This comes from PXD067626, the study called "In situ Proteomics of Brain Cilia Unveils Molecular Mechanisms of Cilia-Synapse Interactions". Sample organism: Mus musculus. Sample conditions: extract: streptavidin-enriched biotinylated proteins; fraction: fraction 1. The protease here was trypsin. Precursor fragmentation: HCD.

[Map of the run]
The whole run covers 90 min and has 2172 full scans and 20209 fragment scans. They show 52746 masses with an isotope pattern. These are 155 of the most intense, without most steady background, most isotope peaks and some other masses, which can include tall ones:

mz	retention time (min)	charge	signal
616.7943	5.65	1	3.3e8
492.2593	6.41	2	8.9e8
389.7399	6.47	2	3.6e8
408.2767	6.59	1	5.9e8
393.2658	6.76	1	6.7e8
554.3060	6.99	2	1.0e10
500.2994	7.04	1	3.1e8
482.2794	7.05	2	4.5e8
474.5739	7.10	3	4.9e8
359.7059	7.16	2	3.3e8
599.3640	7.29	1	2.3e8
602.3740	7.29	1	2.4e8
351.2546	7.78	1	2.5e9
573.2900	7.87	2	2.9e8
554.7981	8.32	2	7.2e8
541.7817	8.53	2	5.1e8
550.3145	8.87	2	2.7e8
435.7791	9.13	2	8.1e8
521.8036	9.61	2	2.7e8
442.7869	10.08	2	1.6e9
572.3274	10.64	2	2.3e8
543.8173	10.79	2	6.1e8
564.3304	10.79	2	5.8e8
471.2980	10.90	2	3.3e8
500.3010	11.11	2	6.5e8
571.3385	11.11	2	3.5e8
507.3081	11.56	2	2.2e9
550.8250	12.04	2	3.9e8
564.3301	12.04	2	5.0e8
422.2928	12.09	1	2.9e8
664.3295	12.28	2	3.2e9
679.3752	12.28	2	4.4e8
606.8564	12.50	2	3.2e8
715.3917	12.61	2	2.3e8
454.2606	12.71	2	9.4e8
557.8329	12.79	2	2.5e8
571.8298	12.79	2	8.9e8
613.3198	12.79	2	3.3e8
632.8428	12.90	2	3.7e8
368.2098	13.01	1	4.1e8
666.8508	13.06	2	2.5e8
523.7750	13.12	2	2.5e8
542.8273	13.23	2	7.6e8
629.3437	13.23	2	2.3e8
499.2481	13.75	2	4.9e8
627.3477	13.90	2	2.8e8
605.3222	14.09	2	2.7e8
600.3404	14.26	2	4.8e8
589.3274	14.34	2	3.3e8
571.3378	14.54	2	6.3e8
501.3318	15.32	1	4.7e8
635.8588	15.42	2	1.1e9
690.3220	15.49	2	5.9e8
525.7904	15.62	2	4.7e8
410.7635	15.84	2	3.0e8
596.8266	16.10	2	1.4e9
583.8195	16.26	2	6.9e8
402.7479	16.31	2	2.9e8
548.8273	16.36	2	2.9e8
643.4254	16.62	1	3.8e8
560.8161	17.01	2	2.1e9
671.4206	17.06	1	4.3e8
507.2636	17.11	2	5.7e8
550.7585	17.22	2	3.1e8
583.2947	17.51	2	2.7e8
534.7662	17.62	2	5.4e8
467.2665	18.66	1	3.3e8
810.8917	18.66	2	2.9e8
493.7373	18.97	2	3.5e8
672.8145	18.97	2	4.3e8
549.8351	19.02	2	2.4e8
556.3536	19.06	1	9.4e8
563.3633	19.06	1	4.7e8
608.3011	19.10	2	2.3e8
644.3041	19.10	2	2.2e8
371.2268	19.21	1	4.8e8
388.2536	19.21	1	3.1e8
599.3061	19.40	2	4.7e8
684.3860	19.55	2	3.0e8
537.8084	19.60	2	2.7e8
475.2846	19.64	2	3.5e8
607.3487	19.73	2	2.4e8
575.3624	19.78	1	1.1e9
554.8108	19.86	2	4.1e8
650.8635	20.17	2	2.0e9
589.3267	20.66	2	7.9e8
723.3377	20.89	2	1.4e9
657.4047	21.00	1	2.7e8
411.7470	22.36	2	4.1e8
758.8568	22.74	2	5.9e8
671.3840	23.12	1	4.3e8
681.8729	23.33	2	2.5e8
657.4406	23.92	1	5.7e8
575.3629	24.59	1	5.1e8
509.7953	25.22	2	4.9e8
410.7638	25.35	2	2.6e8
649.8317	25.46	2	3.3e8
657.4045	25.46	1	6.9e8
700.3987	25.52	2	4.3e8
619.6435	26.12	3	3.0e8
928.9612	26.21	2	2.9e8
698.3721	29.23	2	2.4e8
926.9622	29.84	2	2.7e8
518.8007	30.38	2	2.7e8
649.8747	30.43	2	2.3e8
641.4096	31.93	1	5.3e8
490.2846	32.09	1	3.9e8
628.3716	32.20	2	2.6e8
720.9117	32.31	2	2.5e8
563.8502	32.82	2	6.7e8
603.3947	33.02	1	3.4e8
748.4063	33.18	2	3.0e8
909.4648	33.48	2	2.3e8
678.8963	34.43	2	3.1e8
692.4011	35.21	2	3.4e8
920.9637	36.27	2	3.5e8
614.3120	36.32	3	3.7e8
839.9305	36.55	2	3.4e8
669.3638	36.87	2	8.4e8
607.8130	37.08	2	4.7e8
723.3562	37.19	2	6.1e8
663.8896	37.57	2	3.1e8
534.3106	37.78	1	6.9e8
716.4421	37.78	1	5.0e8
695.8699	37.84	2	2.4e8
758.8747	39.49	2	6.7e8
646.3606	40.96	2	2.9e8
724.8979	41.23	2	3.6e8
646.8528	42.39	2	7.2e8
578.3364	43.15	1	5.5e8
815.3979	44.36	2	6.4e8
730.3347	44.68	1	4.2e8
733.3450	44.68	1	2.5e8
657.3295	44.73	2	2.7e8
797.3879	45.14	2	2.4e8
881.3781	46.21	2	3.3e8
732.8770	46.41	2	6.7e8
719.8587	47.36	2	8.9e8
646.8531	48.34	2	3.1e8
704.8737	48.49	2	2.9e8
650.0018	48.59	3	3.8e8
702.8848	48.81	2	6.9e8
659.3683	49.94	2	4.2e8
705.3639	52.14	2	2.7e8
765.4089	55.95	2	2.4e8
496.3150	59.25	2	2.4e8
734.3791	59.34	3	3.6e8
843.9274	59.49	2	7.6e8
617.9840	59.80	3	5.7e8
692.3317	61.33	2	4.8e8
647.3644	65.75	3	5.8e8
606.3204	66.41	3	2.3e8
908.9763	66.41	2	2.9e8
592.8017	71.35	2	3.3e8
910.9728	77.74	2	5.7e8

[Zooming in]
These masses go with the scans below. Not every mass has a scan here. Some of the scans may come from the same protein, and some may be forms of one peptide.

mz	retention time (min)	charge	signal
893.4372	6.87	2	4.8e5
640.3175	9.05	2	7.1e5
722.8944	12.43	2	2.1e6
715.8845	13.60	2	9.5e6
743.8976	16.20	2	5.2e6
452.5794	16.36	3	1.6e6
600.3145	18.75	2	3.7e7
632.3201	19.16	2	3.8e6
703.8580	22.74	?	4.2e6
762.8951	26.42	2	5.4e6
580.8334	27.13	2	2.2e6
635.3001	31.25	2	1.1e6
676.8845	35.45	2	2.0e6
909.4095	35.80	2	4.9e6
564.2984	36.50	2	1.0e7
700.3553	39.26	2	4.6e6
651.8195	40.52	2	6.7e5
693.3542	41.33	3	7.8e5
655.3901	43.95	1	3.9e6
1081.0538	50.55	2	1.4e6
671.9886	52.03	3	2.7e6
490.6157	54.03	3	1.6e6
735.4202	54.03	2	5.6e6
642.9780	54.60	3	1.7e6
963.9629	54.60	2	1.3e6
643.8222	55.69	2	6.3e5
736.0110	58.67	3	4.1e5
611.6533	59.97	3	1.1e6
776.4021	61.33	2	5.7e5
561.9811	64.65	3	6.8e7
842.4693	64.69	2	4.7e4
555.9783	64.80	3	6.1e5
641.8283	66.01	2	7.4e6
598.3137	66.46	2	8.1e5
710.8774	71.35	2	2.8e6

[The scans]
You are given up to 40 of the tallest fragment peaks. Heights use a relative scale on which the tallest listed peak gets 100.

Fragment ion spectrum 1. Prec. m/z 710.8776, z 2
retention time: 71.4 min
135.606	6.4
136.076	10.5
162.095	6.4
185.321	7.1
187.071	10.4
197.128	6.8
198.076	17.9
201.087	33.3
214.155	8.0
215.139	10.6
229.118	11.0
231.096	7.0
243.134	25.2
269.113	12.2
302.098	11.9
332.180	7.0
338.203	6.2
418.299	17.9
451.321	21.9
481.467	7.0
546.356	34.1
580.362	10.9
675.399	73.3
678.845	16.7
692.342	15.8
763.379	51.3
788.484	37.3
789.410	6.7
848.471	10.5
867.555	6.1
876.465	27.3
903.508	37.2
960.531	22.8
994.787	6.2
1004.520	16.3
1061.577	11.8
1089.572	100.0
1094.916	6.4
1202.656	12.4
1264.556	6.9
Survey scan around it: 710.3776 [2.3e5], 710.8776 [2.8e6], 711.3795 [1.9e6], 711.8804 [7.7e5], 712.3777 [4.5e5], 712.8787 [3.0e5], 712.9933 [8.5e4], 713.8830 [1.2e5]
Proposed sequence: [+304.2071]-LQELDGELEA, almost certain, 99%
Protein: Stalled ribosome sensor GCN1 (Gcn1, E9PVA8)
Ion assignments:
1089.572 b7
675.399 b3
788.484 b4
903.508 b5
546.356 b2
201.087 y2-H2O
243.134 int. EL
960.531 b6
418.299 b1
1202.656 b8
302.098 int. DGE
1061.577 a7
229.118 int. LD
215.139 int. EL-CO
187.071 int. GE
332.180 y3

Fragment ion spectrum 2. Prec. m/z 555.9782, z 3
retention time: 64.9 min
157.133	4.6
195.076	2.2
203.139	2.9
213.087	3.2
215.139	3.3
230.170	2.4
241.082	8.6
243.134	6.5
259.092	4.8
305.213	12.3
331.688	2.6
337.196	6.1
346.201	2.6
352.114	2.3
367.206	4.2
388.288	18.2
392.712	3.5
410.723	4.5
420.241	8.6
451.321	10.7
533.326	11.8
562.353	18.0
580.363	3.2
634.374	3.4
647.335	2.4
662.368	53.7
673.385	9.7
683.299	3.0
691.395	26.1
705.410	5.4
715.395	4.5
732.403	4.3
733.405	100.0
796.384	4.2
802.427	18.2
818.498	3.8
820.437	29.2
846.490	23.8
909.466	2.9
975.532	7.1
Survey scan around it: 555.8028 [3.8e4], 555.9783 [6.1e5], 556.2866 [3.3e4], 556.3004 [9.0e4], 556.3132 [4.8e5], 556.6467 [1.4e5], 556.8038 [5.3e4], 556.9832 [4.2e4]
Proposed sequence: [+304.2071]-DLEALEE[-18.0106]EK[+304.2071], about even, 60% or [+304.2071]-DLEALEEE[-18.0106]K[+304.2071], less likely, 25%
These differ only in where the modification sits.
Protein: Brevican core protein (Bcan, Q61361)
Ion assignments (first sequence):
733.405 b4
662.368 b3
820.437 y4
691.395 y3
846.490 b5
802.427 y4-H2O
562.353 y2-H2O
305.213 intact tag
533.326 b2
451.321 y1
673.385 y3-H2O
420.241 b1
241.082 int. EE[-18.0106]
975.532 b6
243.134 int. LE
337.196 y3-H2O^2
705.410 a4
410.723 y4^2
715.395 b4-H2O
818.498 a5
634.374 a3
215.139 int. LE-CO
580.363 y2
213.087 int. EE[-18.0106]-CO
346.201 y3^2

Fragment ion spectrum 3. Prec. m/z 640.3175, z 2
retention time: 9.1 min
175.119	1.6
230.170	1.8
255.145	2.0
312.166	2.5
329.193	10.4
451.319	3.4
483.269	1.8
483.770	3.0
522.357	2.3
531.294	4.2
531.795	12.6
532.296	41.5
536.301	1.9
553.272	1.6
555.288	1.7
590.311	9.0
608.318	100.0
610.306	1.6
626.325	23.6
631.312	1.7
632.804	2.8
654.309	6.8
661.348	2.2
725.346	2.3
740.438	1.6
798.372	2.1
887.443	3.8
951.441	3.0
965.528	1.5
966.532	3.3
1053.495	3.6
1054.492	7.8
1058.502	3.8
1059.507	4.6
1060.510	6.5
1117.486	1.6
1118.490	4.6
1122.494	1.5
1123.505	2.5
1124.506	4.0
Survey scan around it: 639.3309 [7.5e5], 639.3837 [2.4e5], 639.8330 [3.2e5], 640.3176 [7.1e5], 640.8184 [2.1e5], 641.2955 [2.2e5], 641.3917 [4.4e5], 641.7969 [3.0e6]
Proposed sequence: [+304.2071]-SM[+15.9949]DAPEGPR, almost certain, 98%
Protein: Brevican core protein (Bcan, Q61361)
Ion assignments:
608.318 y6-H2O
626.325 y6
329.193 y3
590.311 b3-CH4SO
654.309 b3
887.443 b6-CH4SO
951.441 b6
312.166 y3-NH3
725.346 b4
661.348 b4-CH4SO
255.145 y2-NH3
555.288 y5
631.312 parent-H2O^2
175.119 y1

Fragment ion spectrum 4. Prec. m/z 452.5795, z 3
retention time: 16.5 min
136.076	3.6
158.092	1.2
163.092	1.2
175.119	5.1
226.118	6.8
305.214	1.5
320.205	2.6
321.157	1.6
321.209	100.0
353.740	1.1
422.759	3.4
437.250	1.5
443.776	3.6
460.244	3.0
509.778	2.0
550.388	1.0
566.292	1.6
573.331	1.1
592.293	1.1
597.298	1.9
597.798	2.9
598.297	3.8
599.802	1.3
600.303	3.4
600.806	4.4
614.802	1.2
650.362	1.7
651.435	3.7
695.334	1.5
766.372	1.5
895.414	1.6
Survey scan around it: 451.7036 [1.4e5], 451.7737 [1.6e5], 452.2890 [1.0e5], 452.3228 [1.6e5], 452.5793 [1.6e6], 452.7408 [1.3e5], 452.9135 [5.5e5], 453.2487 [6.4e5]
Proposed sequence: [+304.2071]-REAEEVYR, highly likely, 90%
Protein: Putative RNA-binding protein Luc7-like 2 (Luc7l2, Q7TNC4)
Ion assignments:
175.119 y1
136.076 imm. Y
460.244 b5^2
509.778 b6^2
895.414 y7
321.157 y2-NH3
566.292 y4
766.372 y6
305.214 intact tag
695.334 y5
437.250 y3
158.092 y1-NH3
573.331 b2-NH3

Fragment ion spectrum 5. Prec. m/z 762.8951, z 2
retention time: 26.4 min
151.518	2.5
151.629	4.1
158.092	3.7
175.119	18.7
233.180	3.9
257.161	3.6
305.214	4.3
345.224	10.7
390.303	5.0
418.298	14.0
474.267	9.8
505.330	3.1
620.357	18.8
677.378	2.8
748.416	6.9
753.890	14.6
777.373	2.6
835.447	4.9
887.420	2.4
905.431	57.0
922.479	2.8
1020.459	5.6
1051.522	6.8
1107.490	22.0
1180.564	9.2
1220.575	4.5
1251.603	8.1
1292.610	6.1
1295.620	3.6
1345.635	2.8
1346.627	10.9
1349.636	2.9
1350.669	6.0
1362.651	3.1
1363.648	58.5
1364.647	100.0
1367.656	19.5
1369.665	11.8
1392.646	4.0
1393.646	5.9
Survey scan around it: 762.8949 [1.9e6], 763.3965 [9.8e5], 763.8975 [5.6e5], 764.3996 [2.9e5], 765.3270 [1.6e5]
Proposed sequence: [+304.2071]-LSDGASSEEAVR, almost certain, 99%
Protein: Superkiller complex protein 3 (Skic3, F8VPK0)
Ion assignments:
905.431 y9
1107.490 y11
620.357 b3
175.119 y1
753.890 parent-H2O^2
418.298 b1
345.224 y3
474.267 y4
1180.564 b9
1251.603 b10
748.416 b5
1051.522 b8
1350.669 b11
1020.459 y10
390.303 a1
835.447 b6
305.214 intact tag
158.092 y1-NH3
257.161 y2-NH3
505.330 b2
677.378 b4
922.479 b7
777.373 y7
887.420 y9-H2O

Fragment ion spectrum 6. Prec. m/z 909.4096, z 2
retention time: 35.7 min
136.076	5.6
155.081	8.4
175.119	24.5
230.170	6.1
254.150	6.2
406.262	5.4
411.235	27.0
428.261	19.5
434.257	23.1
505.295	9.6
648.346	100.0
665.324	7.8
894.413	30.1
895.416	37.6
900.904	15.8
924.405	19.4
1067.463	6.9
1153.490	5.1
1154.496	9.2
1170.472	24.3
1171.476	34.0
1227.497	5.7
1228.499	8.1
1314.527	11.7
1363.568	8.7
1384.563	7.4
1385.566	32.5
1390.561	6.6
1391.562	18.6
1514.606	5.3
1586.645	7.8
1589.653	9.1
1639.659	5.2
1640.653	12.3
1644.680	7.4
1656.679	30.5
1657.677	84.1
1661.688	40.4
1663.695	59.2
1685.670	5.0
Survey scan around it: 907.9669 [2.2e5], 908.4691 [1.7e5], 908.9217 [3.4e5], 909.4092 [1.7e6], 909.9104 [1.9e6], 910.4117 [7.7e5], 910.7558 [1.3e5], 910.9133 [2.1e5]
Proposed sequence: [+304.2071]-EAC[+57.0215]SGDMDGYPGVR, almost certain, 99%
Protein: Brevican core protein (Bcan, Q61361)
Ion assignments:
648.346 y6
1171.476 b8 iso1
894.413 y8
411.235 y4-NH3
175.119 y1
1170.472 b8
434.257 b1
428.261 y4
924.405 b6
900.904 parent-NH3^2
505.295 b2
155.081 int. PG
1228.499 b9 iso1
665.324 b3
1384.563 y13
1390.561 b10
254.150 int. PGV
1227.497 b9
136.076 imm. Y
406.262 a1
1153.490 y11

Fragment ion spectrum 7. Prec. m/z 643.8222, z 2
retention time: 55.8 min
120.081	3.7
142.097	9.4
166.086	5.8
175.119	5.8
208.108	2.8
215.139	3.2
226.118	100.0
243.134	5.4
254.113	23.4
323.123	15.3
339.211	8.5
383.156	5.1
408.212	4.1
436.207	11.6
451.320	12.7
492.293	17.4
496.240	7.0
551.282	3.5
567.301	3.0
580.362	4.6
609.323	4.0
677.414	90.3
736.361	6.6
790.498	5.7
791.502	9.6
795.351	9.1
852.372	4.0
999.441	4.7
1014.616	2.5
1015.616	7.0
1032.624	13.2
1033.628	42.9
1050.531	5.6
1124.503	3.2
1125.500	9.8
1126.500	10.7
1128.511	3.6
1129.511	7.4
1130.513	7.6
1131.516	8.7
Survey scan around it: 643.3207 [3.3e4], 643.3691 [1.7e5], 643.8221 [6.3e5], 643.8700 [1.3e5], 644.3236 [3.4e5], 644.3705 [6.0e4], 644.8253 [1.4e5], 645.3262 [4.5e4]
Proposed sequence: [+304.2071]-MDEDGFLR, highly likely, 90%
Protein: Teneurin-4 (Tenm4, Q3UHK6) (or a close relative)
Ion assignments:
492.293 y4
795.351 b4
736.361 y6
175.119 y1
999.441 b6
852.372 b5
120.081 imm. F
551.282 b2

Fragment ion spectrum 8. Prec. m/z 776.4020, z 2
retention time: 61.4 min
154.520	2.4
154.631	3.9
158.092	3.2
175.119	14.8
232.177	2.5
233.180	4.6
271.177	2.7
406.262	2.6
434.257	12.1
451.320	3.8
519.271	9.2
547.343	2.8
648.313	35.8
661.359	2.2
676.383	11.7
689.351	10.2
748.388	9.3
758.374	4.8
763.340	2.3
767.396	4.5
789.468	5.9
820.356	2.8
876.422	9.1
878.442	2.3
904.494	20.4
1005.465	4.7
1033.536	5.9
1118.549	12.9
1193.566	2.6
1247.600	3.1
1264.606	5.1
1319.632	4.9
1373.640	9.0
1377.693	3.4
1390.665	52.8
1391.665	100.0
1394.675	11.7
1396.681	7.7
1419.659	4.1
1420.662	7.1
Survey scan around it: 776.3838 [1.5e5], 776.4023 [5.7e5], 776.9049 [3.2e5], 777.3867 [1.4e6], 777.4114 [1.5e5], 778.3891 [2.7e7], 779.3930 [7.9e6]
Proposed sequence: [+304.2071]-ELELDEC[+57.0215]ALR, almost certain, 99%
Protein: Serine-protein kinase ATM (Atm, Q62388)
Ion assignments:
648.313 y5
904.494 b5
175.119 y1
1118.549 y9
434.257 b1
676.383 b3
519.271 y4
876.422 y7
789.468 b4
1033.536 b6
1264.606 b8
1005.465 y8
767.396 parent-H2O^2
1377.693 b9
158.092 y1-NH3
547.343 b2
271.177 y2-NH3
1193.566 b7
406.262 a1
763.340 y6

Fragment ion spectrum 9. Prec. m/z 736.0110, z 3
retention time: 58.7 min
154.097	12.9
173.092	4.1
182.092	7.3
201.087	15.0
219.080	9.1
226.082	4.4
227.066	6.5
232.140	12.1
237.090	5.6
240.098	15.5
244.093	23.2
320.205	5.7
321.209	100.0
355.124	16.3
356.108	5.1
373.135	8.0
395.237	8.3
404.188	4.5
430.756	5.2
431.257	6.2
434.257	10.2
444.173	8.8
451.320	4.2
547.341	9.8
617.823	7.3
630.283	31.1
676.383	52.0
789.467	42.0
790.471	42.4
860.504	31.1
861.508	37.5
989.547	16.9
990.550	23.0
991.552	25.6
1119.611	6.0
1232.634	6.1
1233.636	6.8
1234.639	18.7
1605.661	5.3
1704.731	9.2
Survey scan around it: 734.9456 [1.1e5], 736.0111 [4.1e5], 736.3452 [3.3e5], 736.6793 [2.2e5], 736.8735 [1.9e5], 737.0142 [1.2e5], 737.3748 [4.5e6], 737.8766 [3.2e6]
Proposed sequence: unassigned

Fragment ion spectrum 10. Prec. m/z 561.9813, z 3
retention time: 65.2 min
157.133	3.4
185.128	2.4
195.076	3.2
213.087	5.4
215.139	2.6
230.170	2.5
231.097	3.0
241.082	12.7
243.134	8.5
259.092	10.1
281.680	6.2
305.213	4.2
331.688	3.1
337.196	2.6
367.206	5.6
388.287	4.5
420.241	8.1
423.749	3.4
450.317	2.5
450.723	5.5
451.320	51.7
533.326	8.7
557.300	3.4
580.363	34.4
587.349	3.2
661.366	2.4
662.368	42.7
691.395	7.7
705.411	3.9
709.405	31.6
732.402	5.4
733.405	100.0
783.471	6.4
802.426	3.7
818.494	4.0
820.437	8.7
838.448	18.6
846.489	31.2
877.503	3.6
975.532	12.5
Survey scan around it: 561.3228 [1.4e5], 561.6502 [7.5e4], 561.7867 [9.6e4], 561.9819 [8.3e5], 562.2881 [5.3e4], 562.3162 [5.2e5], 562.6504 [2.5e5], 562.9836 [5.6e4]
Proposed sequence: [+304.2071]-DLEALEEEK[+304.2071], almost certain, 99%
Protein: Brevican core protein (Bcan, Q61361)
Ion assignments:
733.405 b4
451.320 y1
662.368 b3
580.363 y2
709.405 y3
846.489 b5
838.448 y4
241.082 int. EE-H2O
975.532 b6
259.092 int. EE
533.326 b2
820.437 y4-H2O
243.134 int. LE
420.241 b1
691.395 y3-H2O
281.680 y2-H2O^2
305.213 intact tag
818.494 a5
705.411 a4
157.133 int. AL-CO
231.097 int. EE-CO
215.139 int. LE-CO
185.128 int. AL

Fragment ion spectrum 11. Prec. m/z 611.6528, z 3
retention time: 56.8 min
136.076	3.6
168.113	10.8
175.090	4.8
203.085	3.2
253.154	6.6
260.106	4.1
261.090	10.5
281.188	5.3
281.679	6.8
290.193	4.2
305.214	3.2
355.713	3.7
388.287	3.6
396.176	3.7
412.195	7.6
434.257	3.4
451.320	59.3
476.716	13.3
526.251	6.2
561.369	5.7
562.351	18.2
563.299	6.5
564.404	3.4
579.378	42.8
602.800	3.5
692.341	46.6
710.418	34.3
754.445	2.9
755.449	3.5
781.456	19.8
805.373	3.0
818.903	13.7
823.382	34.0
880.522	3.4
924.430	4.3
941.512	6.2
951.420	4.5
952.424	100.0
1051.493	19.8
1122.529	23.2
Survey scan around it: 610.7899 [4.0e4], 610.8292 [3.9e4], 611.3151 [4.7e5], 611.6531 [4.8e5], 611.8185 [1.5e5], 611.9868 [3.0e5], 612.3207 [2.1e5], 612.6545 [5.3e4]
Proposed sequence: [+304.2071]-EEEMEVAMQK[+304.2071] selected as M+1, almost certain, 99%
Protein: Serine/threonine-protein kinase MRCK beta (Cdc42bpb, Q7TT50)
Ion assignments:
952.424 b5
451.320 y1
692.341 b3
579.378 y2
710.418 y3
823.382 b4
1122.529 b7
1051.493 b6
781.456 y4
562.351 y2-NH3
261.090 int. EM
281.679 y2-NH3^2
563.299 b2
561.369 y2-H2O
175.090 int. AM-CO
924.430 a5
290.193 y2^2
260.106 int. MQ
355.713 y3^2
880.522 y5
434.257 b1
305.214 intact tag
203.085 int. AM
805.373 b4-H2O

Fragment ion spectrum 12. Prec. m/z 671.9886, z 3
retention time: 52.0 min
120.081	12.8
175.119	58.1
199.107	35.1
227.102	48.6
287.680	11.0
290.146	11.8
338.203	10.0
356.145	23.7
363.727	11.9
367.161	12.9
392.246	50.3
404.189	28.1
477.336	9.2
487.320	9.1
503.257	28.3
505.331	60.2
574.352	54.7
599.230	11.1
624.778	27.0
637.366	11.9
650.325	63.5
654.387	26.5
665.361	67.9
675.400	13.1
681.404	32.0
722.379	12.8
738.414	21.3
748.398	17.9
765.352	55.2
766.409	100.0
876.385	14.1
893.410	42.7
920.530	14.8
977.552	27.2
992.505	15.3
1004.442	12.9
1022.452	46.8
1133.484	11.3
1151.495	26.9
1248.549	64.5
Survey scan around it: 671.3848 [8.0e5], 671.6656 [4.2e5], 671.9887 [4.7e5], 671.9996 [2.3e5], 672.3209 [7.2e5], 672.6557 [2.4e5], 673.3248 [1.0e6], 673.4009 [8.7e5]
Proposed sequence: [+304.2071]-SIC[+57.0215]TPEEQDFVNDR, almost certain, 99%
Protein: Brevican core protein (Bcan, Q61361)
Ion assignments:
766.409 b4
665.361 b3
1248.549 y10
650.325 y5
505.331 b2
175.119 y1
765.352 y6
392.246 b1
227.102 int. PE
1022.452 y8
893.410 y7
199.107 int. TP
503.257 y4
404.189 y3
624.778 y10^2
1151.495 y9
356.145 int. PEE
738.414 a4
748.398 b4-H2O
992.505 b6
876.385 y7-NH3
1004.442 y8-H2O
120.081 imm. F
637.366 a3
290.146 y2
1133.484 y9-H2O
599.230 int. PEEQD
477.336 a2
487.320 b2-H2O

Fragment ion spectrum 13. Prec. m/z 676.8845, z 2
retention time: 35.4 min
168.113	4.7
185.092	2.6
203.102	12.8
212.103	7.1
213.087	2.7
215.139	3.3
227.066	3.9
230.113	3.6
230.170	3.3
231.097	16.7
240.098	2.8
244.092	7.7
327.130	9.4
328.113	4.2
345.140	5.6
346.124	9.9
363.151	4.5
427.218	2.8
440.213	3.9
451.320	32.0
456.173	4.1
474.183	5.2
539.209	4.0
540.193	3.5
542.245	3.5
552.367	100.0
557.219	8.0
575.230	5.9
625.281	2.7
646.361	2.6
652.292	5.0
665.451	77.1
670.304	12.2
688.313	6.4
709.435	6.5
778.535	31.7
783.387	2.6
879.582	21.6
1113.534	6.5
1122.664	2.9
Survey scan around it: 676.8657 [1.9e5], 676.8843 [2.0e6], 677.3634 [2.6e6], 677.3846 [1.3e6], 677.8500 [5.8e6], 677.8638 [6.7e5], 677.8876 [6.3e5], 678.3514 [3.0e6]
Proposed sequence: TEDQTLITK[+304.2071], almost certain, 99%
Protein: Cleavage stimulation factor subunit 3 (Cstf3, Q99LI7)
Ion assignments:
552.367 y2
665.451 y3
451.320 y1
778.535 y4
879.582 y5
231.097 b2
203.102 a2
670.304 b6-H2O
346.124 b3
327.130 int. DQT-H2O
557.219 b5-H2O
244.092 int. DQ
212.103 int. QT-H2O
688.313 b6
575.230 b5
345.140 int. DQT
474.183 b4
328.113 b3-H2O
456.173 b4-H2O
230.113 int. QT
215.139 int. TL
1122.664 y7
213.087 b2-H2O
783.387 b7-H2O

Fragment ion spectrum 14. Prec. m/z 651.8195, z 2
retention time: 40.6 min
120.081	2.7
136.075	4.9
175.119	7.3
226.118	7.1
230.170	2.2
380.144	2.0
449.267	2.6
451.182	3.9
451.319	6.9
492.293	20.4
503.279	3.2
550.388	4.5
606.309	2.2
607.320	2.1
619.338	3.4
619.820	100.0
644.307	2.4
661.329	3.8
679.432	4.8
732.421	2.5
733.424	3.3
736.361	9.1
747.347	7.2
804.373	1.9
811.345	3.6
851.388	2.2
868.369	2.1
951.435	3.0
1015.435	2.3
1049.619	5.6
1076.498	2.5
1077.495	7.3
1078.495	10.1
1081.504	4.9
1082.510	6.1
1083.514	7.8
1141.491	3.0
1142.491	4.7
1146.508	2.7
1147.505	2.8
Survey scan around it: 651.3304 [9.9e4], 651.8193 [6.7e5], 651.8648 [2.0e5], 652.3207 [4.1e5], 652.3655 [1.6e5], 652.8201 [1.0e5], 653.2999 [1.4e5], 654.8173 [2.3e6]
Relative to scan 7, the neutral mass is about 15.99 Da heavier. Recurring here: that scan's y1, y4 and y6. Shifted by that mass: scan 7's b4 to 811.345, b5 to 868.369, b6 to 1015.435.
Proposed sequence: [+304.2071]-M[+15.9949]DEDGFLR, almost certain, 99%
Protein: Teneurin-4 (Tenm4, Q3UHK6) (or a close relative)
Ion assignments:
619.820 parent-CH4SO^2
492.293 y4
736.361 y6
175.119 y1
747.347 b4-CH4SO
811.345 b4
503.279 b2-CH4SO
951.435 b6-CH4SO
120.081 imm. F
1015.435 b6
851.388 y7
607.320 y5
868.369 b5
804.373 b5-CH4SO

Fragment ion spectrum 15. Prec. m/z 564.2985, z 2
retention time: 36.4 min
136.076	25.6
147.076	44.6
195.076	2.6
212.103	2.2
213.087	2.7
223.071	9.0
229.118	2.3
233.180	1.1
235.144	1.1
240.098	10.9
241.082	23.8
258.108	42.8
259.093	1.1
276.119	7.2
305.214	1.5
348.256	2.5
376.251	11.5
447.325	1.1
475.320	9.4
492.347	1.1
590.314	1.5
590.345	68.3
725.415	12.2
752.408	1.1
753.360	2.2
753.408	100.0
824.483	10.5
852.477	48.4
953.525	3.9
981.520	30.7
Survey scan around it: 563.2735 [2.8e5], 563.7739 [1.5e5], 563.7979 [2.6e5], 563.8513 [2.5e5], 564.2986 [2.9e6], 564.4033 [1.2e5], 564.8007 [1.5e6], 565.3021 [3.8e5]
Proposed sequence: [+304.2071]-AVDYVEQ, almost certain, 99%
Protein: Superkiller complex protein 3 (Skic3, F8VPK0)
Ion assignments:
753.408 b4
590.345 b3
852.477 b5
147.076 y1
258.108 y2-H2O
981.520 b6
136.076 imm. Y
725.415 a4
376.251 b1
824.483 a5
475.320 b2
276.119 y2
953.525 a6
348.256 a1
229.118 int. VE
305.214 intact tag
447.325 a2
259.093 y2-NH3

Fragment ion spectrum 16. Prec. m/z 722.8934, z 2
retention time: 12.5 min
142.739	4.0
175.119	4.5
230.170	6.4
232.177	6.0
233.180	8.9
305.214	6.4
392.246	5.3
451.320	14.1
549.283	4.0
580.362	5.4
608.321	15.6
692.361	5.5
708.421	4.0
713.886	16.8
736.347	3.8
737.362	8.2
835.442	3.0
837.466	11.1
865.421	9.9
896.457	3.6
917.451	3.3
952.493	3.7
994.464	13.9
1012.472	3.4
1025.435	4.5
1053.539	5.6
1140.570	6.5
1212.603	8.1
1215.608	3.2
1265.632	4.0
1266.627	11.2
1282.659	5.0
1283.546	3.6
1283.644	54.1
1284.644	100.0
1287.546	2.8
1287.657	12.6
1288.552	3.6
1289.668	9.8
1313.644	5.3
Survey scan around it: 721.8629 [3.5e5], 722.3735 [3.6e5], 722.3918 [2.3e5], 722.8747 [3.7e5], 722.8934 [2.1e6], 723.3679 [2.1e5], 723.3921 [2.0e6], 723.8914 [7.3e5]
Proposed sequence: [+304.2071]-STDEQEK[+304.2071], almost certain, 99%
Protein: Serine-protein kinase ATM (Atm, Q62388)
Ion assignments:
713.886 parent-H2O^2
608.321 b3
451.320 y1
994.464 b6
837.466 y4
865.421 b5
737.362 b4
305.214 intact tag
1053.539 y6
580.362 y2
392.246 b1
708.421 y3
952.493 y5

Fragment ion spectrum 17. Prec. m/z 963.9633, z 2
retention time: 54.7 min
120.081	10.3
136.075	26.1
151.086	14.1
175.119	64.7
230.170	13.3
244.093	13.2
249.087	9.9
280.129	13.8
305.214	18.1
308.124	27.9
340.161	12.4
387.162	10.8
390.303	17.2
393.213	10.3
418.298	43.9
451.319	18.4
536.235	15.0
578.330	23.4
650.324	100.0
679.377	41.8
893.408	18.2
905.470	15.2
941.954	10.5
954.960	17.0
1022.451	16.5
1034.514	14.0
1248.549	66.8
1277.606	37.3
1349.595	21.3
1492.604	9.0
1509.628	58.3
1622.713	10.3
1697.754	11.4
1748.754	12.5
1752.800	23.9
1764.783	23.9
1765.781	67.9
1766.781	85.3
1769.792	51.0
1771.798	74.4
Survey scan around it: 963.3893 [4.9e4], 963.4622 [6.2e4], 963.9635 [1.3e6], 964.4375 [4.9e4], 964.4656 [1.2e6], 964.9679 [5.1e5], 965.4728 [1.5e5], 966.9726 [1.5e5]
Against scan 12, this peptide measures about 87.03 Da lighter. Shared peaks include scan 12's y1, y5, y7, y8 and y10. Shifted by that mass: scan 12's b2 to 418.298 (b1 here), b3 to 578.330 (b2 here), b4 to 679.377 (b3 here), b6 to 905.470 (b5 here).
Proposed sequence: [+304.2071]-IC[+57.0215]TPEEQDFVNDR, almost certain, 99%
Protein: Brevican core protein (Bcan, Q61361)
Ion assignments:
650.324 y5
1248.549 y10
175.119 y1
1509.628 y12
418.298 b1
679.377 b3
1277.606 b8
1752.800 b12
578.330 b2
1349.595 y11
893.408 y7
305.214 intact tag
390.303 a1
954.960 parent-H2O^2
1022.451 y8
905.470 b5
1034.514 b6
244.093 int. QD
387.162 y3-NH3
120.081 imm. F
1492.604 y12-NH3

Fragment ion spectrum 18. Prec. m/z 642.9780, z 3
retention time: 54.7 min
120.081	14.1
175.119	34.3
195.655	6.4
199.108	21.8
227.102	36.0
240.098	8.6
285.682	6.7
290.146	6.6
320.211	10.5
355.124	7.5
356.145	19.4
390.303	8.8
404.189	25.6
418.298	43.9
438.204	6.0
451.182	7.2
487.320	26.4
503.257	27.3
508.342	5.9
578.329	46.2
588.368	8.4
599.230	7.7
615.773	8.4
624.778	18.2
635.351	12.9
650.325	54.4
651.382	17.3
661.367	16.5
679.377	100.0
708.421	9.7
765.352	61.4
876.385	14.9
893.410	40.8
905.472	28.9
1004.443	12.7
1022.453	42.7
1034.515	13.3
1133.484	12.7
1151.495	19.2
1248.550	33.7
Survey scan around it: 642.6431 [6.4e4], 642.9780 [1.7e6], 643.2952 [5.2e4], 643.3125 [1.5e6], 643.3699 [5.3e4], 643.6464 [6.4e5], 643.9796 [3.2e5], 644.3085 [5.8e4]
The same neutral mass as scan 17, at another charge and at about the same time. Recurring here: scan 17's b3, b5, b6, y1, y5, y7, y8 and y10.
Proposed sequence: [+304.2071]-IC[+57.0215]TPEEQDFVNDR, almost certain, 99%
Protein: Brevican core protein (Bcan, Q61361)
Ion assignments:
679.377 b3
765.352 y6
650.325 y5
578.329 b2
418.298 b1
1022.453 y8
893.410 y7
227.102 int. PE
175.119 y1
1248.550 y10
905.472 b5
503.257 y4
404.189 y3
199.108 int. TP
356.145 int. PEE
1151.495 y9
624.778 y10^2
651.382 a3
661.367 b3-H2O
876.385 y7-NH3
120.081 imm. F
1034.515 b6
1133.484 y9-H2O
1004.443 y8-H2O
390.303 a1
615.773 y10-H2O^2
599.230 int. PEEQD
290.146 y2
438.204 y7-H2O^2

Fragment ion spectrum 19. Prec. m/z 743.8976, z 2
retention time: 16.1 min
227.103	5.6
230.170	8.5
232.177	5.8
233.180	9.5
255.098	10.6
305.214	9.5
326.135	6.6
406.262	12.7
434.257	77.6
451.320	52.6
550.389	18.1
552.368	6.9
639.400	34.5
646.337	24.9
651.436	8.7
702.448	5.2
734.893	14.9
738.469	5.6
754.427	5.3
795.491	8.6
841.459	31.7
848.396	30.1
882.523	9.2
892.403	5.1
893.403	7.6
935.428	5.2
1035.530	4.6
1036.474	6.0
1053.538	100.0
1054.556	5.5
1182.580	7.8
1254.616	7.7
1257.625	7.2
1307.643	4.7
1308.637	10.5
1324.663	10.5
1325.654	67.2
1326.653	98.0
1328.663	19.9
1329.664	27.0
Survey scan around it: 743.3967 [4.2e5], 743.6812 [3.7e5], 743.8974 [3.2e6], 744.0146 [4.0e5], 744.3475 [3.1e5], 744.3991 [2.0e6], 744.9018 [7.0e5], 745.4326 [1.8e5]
Proposed sequence: [+304.2071]-EPDSDSTK[+304.2071], almost certain, 99%
Protein: Serine/threonine-protein kinase MRCK beta (Cdc42bpb, Q7TT50)
Ion assignments:
1053.538 y7
434.257 b1
451.320 y1
639.400 y3
841.459 y5
848.396 b5
646.337 b3
734.893 parent-H2O^2
406.262 a1
305.214 intact tag
552.368 y2
1036.474 b7
754.427 y4
935.428 b6
1035.530 y7-H2O

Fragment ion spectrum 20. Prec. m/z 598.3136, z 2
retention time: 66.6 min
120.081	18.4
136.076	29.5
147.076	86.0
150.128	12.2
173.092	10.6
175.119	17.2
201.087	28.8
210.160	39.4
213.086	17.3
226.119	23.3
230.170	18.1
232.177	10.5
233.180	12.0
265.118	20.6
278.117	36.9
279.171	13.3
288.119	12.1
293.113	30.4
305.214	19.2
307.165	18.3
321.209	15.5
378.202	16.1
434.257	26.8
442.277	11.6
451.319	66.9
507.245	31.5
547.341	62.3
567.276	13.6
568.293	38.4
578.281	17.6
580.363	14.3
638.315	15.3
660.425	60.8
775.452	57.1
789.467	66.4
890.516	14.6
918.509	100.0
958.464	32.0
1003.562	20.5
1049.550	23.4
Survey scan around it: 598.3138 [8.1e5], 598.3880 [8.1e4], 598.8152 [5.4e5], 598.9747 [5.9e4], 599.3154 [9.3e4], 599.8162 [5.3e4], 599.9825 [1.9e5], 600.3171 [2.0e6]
Proposed sequence: [+304.2071]-ELLEEMQ, almost certain, 98%
Protein: Serine/threonine-protein kinase MRCK beta (Cdc42bpb, Q7TT50)
Ion assignments:
918.509 b5
147.076 y1
789.467 b4
547.341 b2
660.425 b3
278.117 y2
434.257 b1
1049.550 b6
305.214 intact tag
890.516 a5

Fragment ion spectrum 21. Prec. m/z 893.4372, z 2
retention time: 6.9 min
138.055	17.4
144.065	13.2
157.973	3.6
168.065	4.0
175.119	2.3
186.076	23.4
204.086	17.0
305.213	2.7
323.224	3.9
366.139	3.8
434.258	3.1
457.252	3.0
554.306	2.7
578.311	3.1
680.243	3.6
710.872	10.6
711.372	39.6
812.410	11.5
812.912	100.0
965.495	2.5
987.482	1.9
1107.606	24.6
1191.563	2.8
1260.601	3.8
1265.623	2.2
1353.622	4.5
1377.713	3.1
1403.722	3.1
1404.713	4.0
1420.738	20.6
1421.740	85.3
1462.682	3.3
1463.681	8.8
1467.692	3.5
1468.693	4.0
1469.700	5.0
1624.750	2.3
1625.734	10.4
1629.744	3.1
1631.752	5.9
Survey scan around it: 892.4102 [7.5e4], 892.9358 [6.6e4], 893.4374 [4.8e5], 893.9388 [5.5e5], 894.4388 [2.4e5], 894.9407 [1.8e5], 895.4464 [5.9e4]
Proposed sequence: unknown

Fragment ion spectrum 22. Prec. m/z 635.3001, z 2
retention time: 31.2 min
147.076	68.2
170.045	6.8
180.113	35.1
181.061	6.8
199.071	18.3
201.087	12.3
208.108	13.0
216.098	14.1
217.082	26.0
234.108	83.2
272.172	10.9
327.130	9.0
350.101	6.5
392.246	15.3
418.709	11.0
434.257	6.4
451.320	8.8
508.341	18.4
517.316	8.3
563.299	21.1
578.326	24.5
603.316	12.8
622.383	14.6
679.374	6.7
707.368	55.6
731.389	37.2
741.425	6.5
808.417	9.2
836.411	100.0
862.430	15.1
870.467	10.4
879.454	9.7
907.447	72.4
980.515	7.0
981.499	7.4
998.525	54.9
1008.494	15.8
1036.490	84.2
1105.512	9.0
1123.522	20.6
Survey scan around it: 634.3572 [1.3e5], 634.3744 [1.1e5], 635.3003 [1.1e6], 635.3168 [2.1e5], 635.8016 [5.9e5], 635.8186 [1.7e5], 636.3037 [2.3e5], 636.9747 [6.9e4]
Proposed sequence: [+304.2071]-SWEEAESQ, almost certain, 99%
Protein: Brevican core protein (Bcan, Q61361)
Ion assignments:
836.411 b4
1036.490 b6
234.108 y2
907.447 b5
147.076 y1
707.368 b3
217.082 y2-NH3
578.326 b2
1123.522 b7
1008.494 a6
392.246 b1
216.098 y2-H2O
201.087 int. EA
879.454 a5
808.417 a4
1105.512 b7-H2O
679.374 a3

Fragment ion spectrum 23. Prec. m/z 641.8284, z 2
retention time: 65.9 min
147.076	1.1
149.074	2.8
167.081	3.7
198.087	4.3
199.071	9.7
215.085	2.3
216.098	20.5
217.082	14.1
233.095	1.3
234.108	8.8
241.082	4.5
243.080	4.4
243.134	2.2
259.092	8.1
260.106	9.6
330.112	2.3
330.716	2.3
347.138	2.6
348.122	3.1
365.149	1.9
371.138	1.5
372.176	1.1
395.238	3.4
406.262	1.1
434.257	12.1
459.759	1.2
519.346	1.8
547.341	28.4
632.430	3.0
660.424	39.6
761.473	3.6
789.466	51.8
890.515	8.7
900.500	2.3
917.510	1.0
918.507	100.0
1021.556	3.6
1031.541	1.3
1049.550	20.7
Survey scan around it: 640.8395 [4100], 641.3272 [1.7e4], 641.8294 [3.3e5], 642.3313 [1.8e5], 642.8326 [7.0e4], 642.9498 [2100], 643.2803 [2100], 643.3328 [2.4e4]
Against scan 20, the neutral mass is about 87.03 Da heavier. Shared peaks include scan 20's b1, b2, b3, b4, b5 and b6. Moved by the same mass: that scan's y1 to 234.108 (y2 here), y2 to 365.149 (y3 here).
Proposed sequence: [+304.2071]-ELLEEMQS, almost certain, 99%
Protein: Serine/threonine-protein kinase MRCK beta (Cdc42bpb, Q7TT50)
Ion assignments:
918.507 b5
789.466 b4
660.424 b3
547.341 b2
1049.550 b6
216.098 y2-H2O
217.082 y2-NH3
434.257 b1
260.106 int. MQ
234.108 y2
890.515 a5
259.092 int. EE
241.082 int. EE-H2O
761.473 a4
1021.556 a6
348.122 y3-NH3
632.430 a3
347.138 y3-H2O
900.500 b5-H2O
243.134 int. LE
365.149 y3
519.346 a2
1031.541 b6-H2O
406.262 a1
372.176 int. LEE

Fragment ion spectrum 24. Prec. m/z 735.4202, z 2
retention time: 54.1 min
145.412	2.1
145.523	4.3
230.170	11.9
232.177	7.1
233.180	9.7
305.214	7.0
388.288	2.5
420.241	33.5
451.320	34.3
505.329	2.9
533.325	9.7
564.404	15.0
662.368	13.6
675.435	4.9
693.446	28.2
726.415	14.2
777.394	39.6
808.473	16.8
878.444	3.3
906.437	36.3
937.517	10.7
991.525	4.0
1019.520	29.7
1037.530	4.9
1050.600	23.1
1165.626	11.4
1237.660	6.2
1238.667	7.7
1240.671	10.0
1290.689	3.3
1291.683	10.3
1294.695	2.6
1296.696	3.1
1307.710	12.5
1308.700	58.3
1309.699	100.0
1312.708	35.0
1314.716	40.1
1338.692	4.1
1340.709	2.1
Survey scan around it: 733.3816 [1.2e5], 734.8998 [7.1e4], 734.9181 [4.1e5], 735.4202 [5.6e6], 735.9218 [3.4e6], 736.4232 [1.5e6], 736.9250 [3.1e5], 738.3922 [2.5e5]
Proposed sequence: [+304.2071]-DIEDEIK[+304.2071], almost certain, 98%
Protein: Autotaxin (Enpp2, Q9R1E6)
Ion assignments:
777.394 b4
906.437 b5
451.320 y1
420.241 b1
1019.520 b6
693.446 y3
1050.600 y6
808.473 y4
564.404 y2
726.415 parent-H2O^2
662.368 b3
937.517 y5
533.325 b2
305.214 intact tag
675.435 y3-H2O
991.525 a6
878.444 a5
505.329 a2

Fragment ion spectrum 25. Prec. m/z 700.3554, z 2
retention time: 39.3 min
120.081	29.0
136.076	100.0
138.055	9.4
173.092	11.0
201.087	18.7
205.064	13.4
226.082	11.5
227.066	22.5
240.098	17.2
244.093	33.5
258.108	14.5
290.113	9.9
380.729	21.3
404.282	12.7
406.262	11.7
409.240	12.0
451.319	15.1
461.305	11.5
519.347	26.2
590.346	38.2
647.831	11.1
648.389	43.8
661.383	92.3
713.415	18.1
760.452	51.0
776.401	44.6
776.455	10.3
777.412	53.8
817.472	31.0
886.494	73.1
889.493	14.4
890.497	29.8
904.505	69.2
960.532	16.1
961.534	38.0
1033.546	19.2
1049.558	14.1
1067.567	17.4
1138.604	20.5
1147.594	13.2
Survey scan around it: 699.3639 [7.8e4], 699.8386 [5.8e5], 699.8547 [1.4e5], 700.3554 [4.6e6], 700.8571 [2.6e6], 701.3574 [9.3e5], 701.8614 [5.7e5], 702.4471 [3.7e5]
Proposed sequence: [+304.2071]-GVEAVGSYAEN, almost certain, 98%
Protein: Cleavage stimulation factor subunit 3 (Cstf3, Q99LI7)
Ion assignments:
136.076 imm. Y
661.383 b4
886.494 b7-H2O
904.505 b7
760.452 b5
590.346 b3
244.093 y2-H2O
817.472 b6
1138.604 b9
201.087 int. EA
1067.567 b8
1049.558 b8-H2O
461.305 b2
173.092 int. EA-CO

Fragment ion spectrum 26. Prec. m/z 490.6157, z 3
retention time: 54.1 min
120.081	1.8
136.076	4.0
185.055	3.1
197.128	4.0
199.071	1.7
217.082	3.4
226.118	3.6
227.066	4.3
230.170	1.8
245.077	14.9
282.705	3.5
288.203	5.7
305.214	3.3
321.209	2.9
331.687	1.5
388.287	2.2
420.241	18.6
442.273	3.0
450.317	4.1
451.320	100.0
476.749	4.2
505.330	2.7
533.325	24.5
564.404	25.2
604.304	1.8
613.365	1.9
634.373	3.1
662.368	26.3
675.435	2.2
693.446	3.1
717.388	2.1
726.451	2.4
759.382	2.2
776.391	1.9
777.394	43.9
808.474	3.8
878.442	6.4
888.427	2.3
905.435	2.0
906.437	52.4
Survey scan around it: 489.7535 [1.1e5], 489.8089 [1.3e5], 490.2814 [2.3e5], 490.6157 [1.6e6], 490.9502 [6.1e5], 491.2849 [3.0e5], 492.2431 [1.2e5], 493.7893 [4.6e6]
The same neutral mass as scan 24, in a different charge state and at about the same time. Recurring here: scan 24's b2, b3, b4, b5, y1, y2, y3 and y4.
Proposed sequence: [+304.2071]-DIEDEIK[+304.2071], highly likely, 90% or [+304.2071]-DELDELK[+304.2071], less likely, 10%
More than one sequence is compatible with the scan.
Protein: Autotaxin (Enpp2, Q9R1E6)
Ion assignments (first sequence):
451.320 y1
906.437 b5
777.394 b4
662.368 b3
564.404 y2
533.325 b2
420.241 b1
245.077 int. ED
878.442 a5
227.066 int. ED-H2O
808.474 y4
282.705 y2^2
217.082 int. ED-CO
305.214 intact tag
693.446 y3
634.373 a3
505.330 a2
888.427 b5-H2O
675.435 y3-H2O
759.382 b4-H2O

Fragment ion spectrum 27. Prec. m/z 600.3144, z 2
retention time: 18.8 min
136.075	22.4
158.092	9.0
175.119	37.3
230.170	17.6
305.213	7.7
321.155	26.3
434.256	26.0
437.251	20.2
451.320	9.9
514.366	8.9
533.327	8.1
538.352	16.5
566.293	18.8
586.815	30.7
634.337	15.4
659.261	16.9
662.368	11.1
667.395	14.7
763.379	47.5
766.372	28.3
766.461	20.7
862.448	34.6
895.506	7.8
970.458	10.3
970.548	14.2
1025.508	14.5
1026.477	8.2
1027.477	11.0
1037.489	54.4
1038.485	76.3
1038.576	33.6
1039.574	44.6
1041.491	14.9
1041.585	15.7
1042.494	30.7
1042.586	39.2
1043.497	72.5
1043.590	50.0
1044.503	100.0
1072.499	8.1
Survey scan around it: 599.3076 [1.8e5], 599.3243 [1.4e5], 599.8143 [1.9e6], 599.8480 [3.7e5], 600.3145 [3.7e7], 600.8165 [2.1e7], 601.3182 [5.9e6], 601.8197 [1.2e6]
Against scan 4, this peptide measures about 156.10 Da lighter. Recurring here: scan 4's y1, y3, y4 and y6.
Proposed sequence: [+304.2071]-EAEEVYR, almost certain, 98%
Protein: Putative RNA-binding protein Luc7-like 2 (Luc7l2, Q7TNC4)
Ion assignments:
763.379 b4
175.119 y1
862.448 b5
766.372 y6
321.155 y2-NH3
434.256 b1
136.075 imm. Y
437.251 y3
566.293 y4
634.337 b3
1025.508 b6
158.092 y1-NH3
305.213 intact tag

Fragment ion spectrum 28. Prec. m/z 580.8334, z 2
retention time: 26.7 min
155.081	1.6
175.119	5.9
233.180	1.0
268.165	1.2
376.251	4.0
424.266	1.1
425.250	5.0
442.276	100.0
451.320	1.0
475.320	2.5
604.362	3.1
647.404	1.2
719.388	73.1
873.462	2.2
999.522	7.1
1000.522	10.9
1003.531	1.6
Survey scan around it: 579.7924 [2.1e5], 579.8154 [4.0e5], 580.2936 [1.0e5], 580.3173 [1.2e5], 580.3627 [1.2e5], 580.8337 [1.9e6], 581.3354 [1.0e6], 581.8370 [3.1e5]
Proposed sequence: [+304.2071]-AVEDPGIR, almost certain, 99%
Protein: Stalled ribosome sensor GCN1 (Gcn1, E9PVA8)
Ion assignments:
442.276 y4
719.388 b4
175.119 y1
425.250 y4-NH3
376.251 b1
604.362 b3
475.320 b2
873.462 b6
155.081 int. PG
268.165 int. PGI
424.266 y4-H2O

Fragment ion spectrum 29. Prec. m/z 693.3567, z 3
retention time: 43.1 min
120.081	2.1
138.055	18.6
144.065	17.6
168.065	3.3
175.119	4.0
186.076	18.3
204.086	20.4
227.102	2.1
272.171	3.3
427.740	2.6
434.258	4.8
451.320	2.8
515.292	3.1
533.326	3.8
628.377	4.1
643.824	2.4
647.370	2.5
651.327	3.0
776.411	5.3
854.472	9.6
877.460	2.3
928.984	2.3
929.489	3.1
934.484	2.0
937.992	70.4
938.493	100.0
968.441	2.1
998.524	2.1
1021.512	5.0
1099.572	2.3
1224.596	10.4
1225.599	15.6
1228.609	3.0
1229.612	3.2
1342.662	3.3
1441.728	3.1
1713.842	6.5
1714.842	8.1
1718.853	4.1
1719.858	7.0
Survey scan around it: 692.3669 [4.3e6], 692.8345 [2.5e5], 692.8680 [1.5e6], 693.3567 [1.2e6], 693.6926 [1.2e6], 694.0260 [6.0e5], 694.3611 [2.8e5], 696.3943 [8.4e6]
Proposed sequence: [+304.2071]-EVGGETGSPELSGVPR with O-linked sugar of composition HexNAc1 (+203.079 Da); the site is not settled, highly likely, 90%
Protein: Brevican core protein (Bcan, Q61361)
Ion assignments:
938.493 Y0^2 iso1
937.992 Y0^2
204.086 ox HexNAc
138.055 ox HexNAc fragment
186.076 ox HexNAc-H2O
144.065 ox HexNAc fragment
854.472 y8
776.411 b5
1021.512 b8
434.258 b1
628.377 y6
175.119 y1
533.326 b2
272.171 y2
1342.662 y14
168.065 ox HexNAc-2H2O
1229.612 y12 iso1
515.292 y5
1441.728 y15
1228.609 y12
427.740 y8^2
647.370 b4
877.460 b6
1099.572 y11
227.102 int. PE
998.524 y10
934.484 b7

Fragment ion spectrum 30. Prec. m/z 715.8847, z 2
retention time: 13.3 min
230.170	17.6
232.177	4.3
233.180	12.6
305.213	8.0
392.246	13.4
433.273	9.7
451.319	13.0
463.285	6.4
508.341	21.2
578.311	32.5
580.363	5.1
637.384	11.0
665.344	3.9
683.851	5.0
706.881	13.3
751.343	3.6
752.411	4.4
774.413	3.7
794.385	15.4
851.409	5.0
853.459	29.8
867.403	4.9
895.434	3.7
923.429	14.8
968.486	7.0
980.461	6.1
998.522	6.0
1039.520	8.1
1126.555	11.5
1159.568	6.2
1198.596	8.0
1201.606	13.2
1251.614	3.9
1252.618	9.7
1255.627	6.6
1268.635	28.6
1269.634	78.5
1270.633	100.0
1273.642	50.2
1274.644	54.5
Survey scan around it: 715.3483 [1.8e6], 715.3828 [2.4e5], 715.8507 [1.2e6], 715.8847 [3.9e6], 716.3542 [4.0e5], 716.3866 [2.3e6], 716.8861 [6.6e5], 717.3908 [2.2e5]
Proposed sequence: [+304.2071]-SADSEEGK[+304.2071], almost certain, 99%
Protein: Teneurin-4 (Tenm4, Q3UHK6)
Ion assignments:
578.311 b3
853.459 y5
508.341 y2
794.385 b5
923.429 b6
392.246 b1
706.881 parent-H2O^2
451.319 y1
637.384 y3
1039.520 y7
305.213 intact tag
968.486 y6
463.285 b2
665.344 b4
895.434 a6

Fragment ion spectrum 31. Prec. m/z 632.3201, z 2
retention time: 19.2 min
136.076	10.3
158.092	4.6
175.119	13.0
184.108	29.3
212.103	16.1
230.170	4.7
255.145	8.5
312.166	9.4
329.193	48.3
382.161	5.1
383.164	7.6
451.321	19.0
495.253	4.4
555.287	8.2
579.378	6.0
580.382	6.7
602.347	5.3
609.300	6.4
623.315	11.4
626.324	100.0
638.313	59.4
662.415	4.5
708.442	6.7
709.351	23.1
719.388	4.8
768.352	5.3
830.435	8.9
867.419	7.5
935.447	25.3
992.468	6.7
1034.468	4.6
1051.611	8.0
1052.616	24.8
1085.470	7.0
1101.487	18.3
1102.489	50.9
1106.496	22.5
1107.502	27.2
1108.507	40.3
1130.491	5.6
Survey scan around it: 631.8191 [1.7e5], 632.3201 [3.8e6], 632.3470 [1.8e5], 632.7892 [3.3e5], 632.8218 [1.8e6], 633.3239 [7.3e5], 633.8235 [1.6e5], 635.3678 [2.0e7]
Against scan 3, the neutral mass is about 15.99 Da lighter. Recurring here: scan 3's y1, y3, y5 and y6. Moved by the same mass: that scan's b3 to 638.313, b4 to 709.351, b6 to 935.447.
Proposed sequence: [+304.2071]-SMDAPEGPR, almost certain, 99%
Protein: Brevican core protein (Bcan, Q61361)
Ion assignments:
626.324 y6
638.313 b3
329.193 y3
935.447 b6
709.351 b4
175.119 y1
623.315 parent-H2O^2
312.166 y3-NH3
255.145 y2-NH3
555.287 y5
992.468 b7
609.300 y6-NH3
158.092 y1-NH3

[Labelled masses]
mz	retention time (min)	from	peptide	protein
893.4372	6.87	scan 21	unknown	-
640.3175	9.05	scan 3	[+304.2071]-SM[+15.9949]DAPEGPR	Bcan
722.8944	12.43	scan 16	[+304.2071]-STDEQEK[+304.2071]	Atm
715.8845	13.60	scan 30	[+304.2071]-SADSEEGK[+304.2071]	Tenm4
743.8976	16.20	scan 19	[+304.2071]-EPDSDSTK[+304.2071]	Cdc42bpb
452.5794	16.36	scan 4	[+304.2071]-REAEEVYR	Luc7l2
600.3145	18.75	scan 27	[+304.2071]-EAEEVYR	Luc7l2
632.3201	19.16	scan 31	[+304.2071]-SMDAPEGPR	Bcan
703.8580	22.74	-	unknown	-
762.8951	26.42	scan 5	[+304.2071]-LSDGASSEEAVR	Skic3
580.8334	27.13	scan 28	[+304.2071]-AVEDPGIR	Gcn1
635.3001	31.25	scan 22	[+304.2071]-SWEEAESQ	Bcan
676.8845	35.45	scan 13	TEDQTLITK[+304.2071]	Cstf3
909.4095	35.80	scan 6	[+304.2071]-EAC[+57.0215]SGDMDGYPGVR	Bcan
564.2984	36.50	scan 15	[+304.2071]-AVDYVEQ	Skic3
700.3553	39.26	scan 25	[+304.2071]-GVEAVGSYAEN	Cstf3
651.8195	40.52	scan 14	[+304.2071]-M[+15.9949]DEDGFLR	Tenm4 (or a close relative)
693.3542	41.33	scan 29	[+304.2071]-EVGGETGSPELSGVPR, carrying O-linked sugar of composition HexNAc1 (+203.079 Da) at an undetermined site	Bcan
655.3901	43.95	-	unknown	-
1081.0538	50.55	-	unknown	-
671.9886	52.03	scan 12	[+304.2071]-SIC[+57.0215]TPEEQDFVNDR	Bcan
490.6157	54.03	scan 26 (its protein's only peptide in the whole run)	[+304.2071]-DIEDEIK[+304.2071]	Enpp2 (rests on one peptide)
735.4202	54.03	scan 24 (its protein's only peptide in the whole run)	[+304.2071]-DIEDEIK[+304.2071]	Enpp2 (rests on one peptide)
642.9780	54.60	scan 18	[+304.2071]-IC[+57.0215]TPEEQDFVNDR	Bcan
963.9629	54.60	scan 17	[+304.2071]-IC[+57.0215]TPEEQDFVNDR	Bcan
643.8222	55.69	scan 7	[+304.2071]-MDEDGFLR	Tenm4 (or a close relative)
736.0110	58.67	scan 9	unknown	-
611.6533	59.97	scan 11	[+304.2071]-EEEMEVAMQK[+304.2071] selected as M+1	Cdc42bpb
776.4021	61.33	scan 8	[+304.2071]-ELELDEC[+57.0215]ALR	Atm
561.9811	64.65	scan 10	[+304.2071]-DLEALEEEK[+304.2071]	Bcan
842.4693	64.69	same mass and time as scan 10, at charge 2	[+304.2071]-DLEALEEEK[+304.2071]	Bcan
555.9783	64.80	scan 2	[+304.2071]-DLEALEE[-18.0106]EK[+304.2071] (site uncertain)	Bcan
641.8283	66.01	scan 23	[+304.2071]-ELLEEMQS	Cdc42bpb
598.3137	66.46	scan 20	[+304.2071]-ELLEEMQ	Cdc42bpb
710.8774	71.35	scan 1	[+304.2071]-LQELDGELEA	Gcn1

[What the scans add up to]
- Scans 1 and 28: 2 peptides of Stalled ribosome sensor GCN1 (Gcn1, E9PVA8). These scans cover residues 848-857 and 2394-2401 of its 2671 residues.
- Scans 2, 3, 6, 10, 12, 17, 18, 22, 29 and 31: 7 peptides of Brevican core protein (Bcan, Q61361). These scans cover residues 221-234, 456-464, 539-554, 684-691, 701-714 and 858-866 of its 883 residues.
- Scans 4 and 27: 2 peptides of Putative RNA-binding protein Luc7-like 2 (Luc7l2, Q7TNC4). These scans cover residues 167-174 of its 392 residues.
- Scans 5 and 15: 2 peptides of Superkiller complex protein 3 (Skic3, F8VPK0). These scans cover residues 363-374 and 692-698 of its 1563 residues.
- Scans 7, 14 and 30: 2 peptides of Teneurin-4 (Tenm4, Q3UHK6). These scans cover residues 26-33 and 2257-2264 of its 2771 residues. 1 of the peptides could also come from a close relative.
- Scans 8 and 16: 2 peptides of Serine-protein kinase ATM (Atm, Q62388). These scans cover residues 1972-1978 and 2454-2463 of its 3066 residues.
- Scans 11, 19, 20 and 23: 4 peptides of Serine/threonine-protein kinase MRCK beta (Cdc42bpb, Q7TT50). These scans cover residues 602-611, 920-927 and 1670-1677 of its 1713 residues.
- Scans 13 and 25: 2 peptides of Cleavage stimulation factor subunit 3 (Cstf3, Q99LI7). These scans cover residues 152-162 and 266-274 of its 717 residues.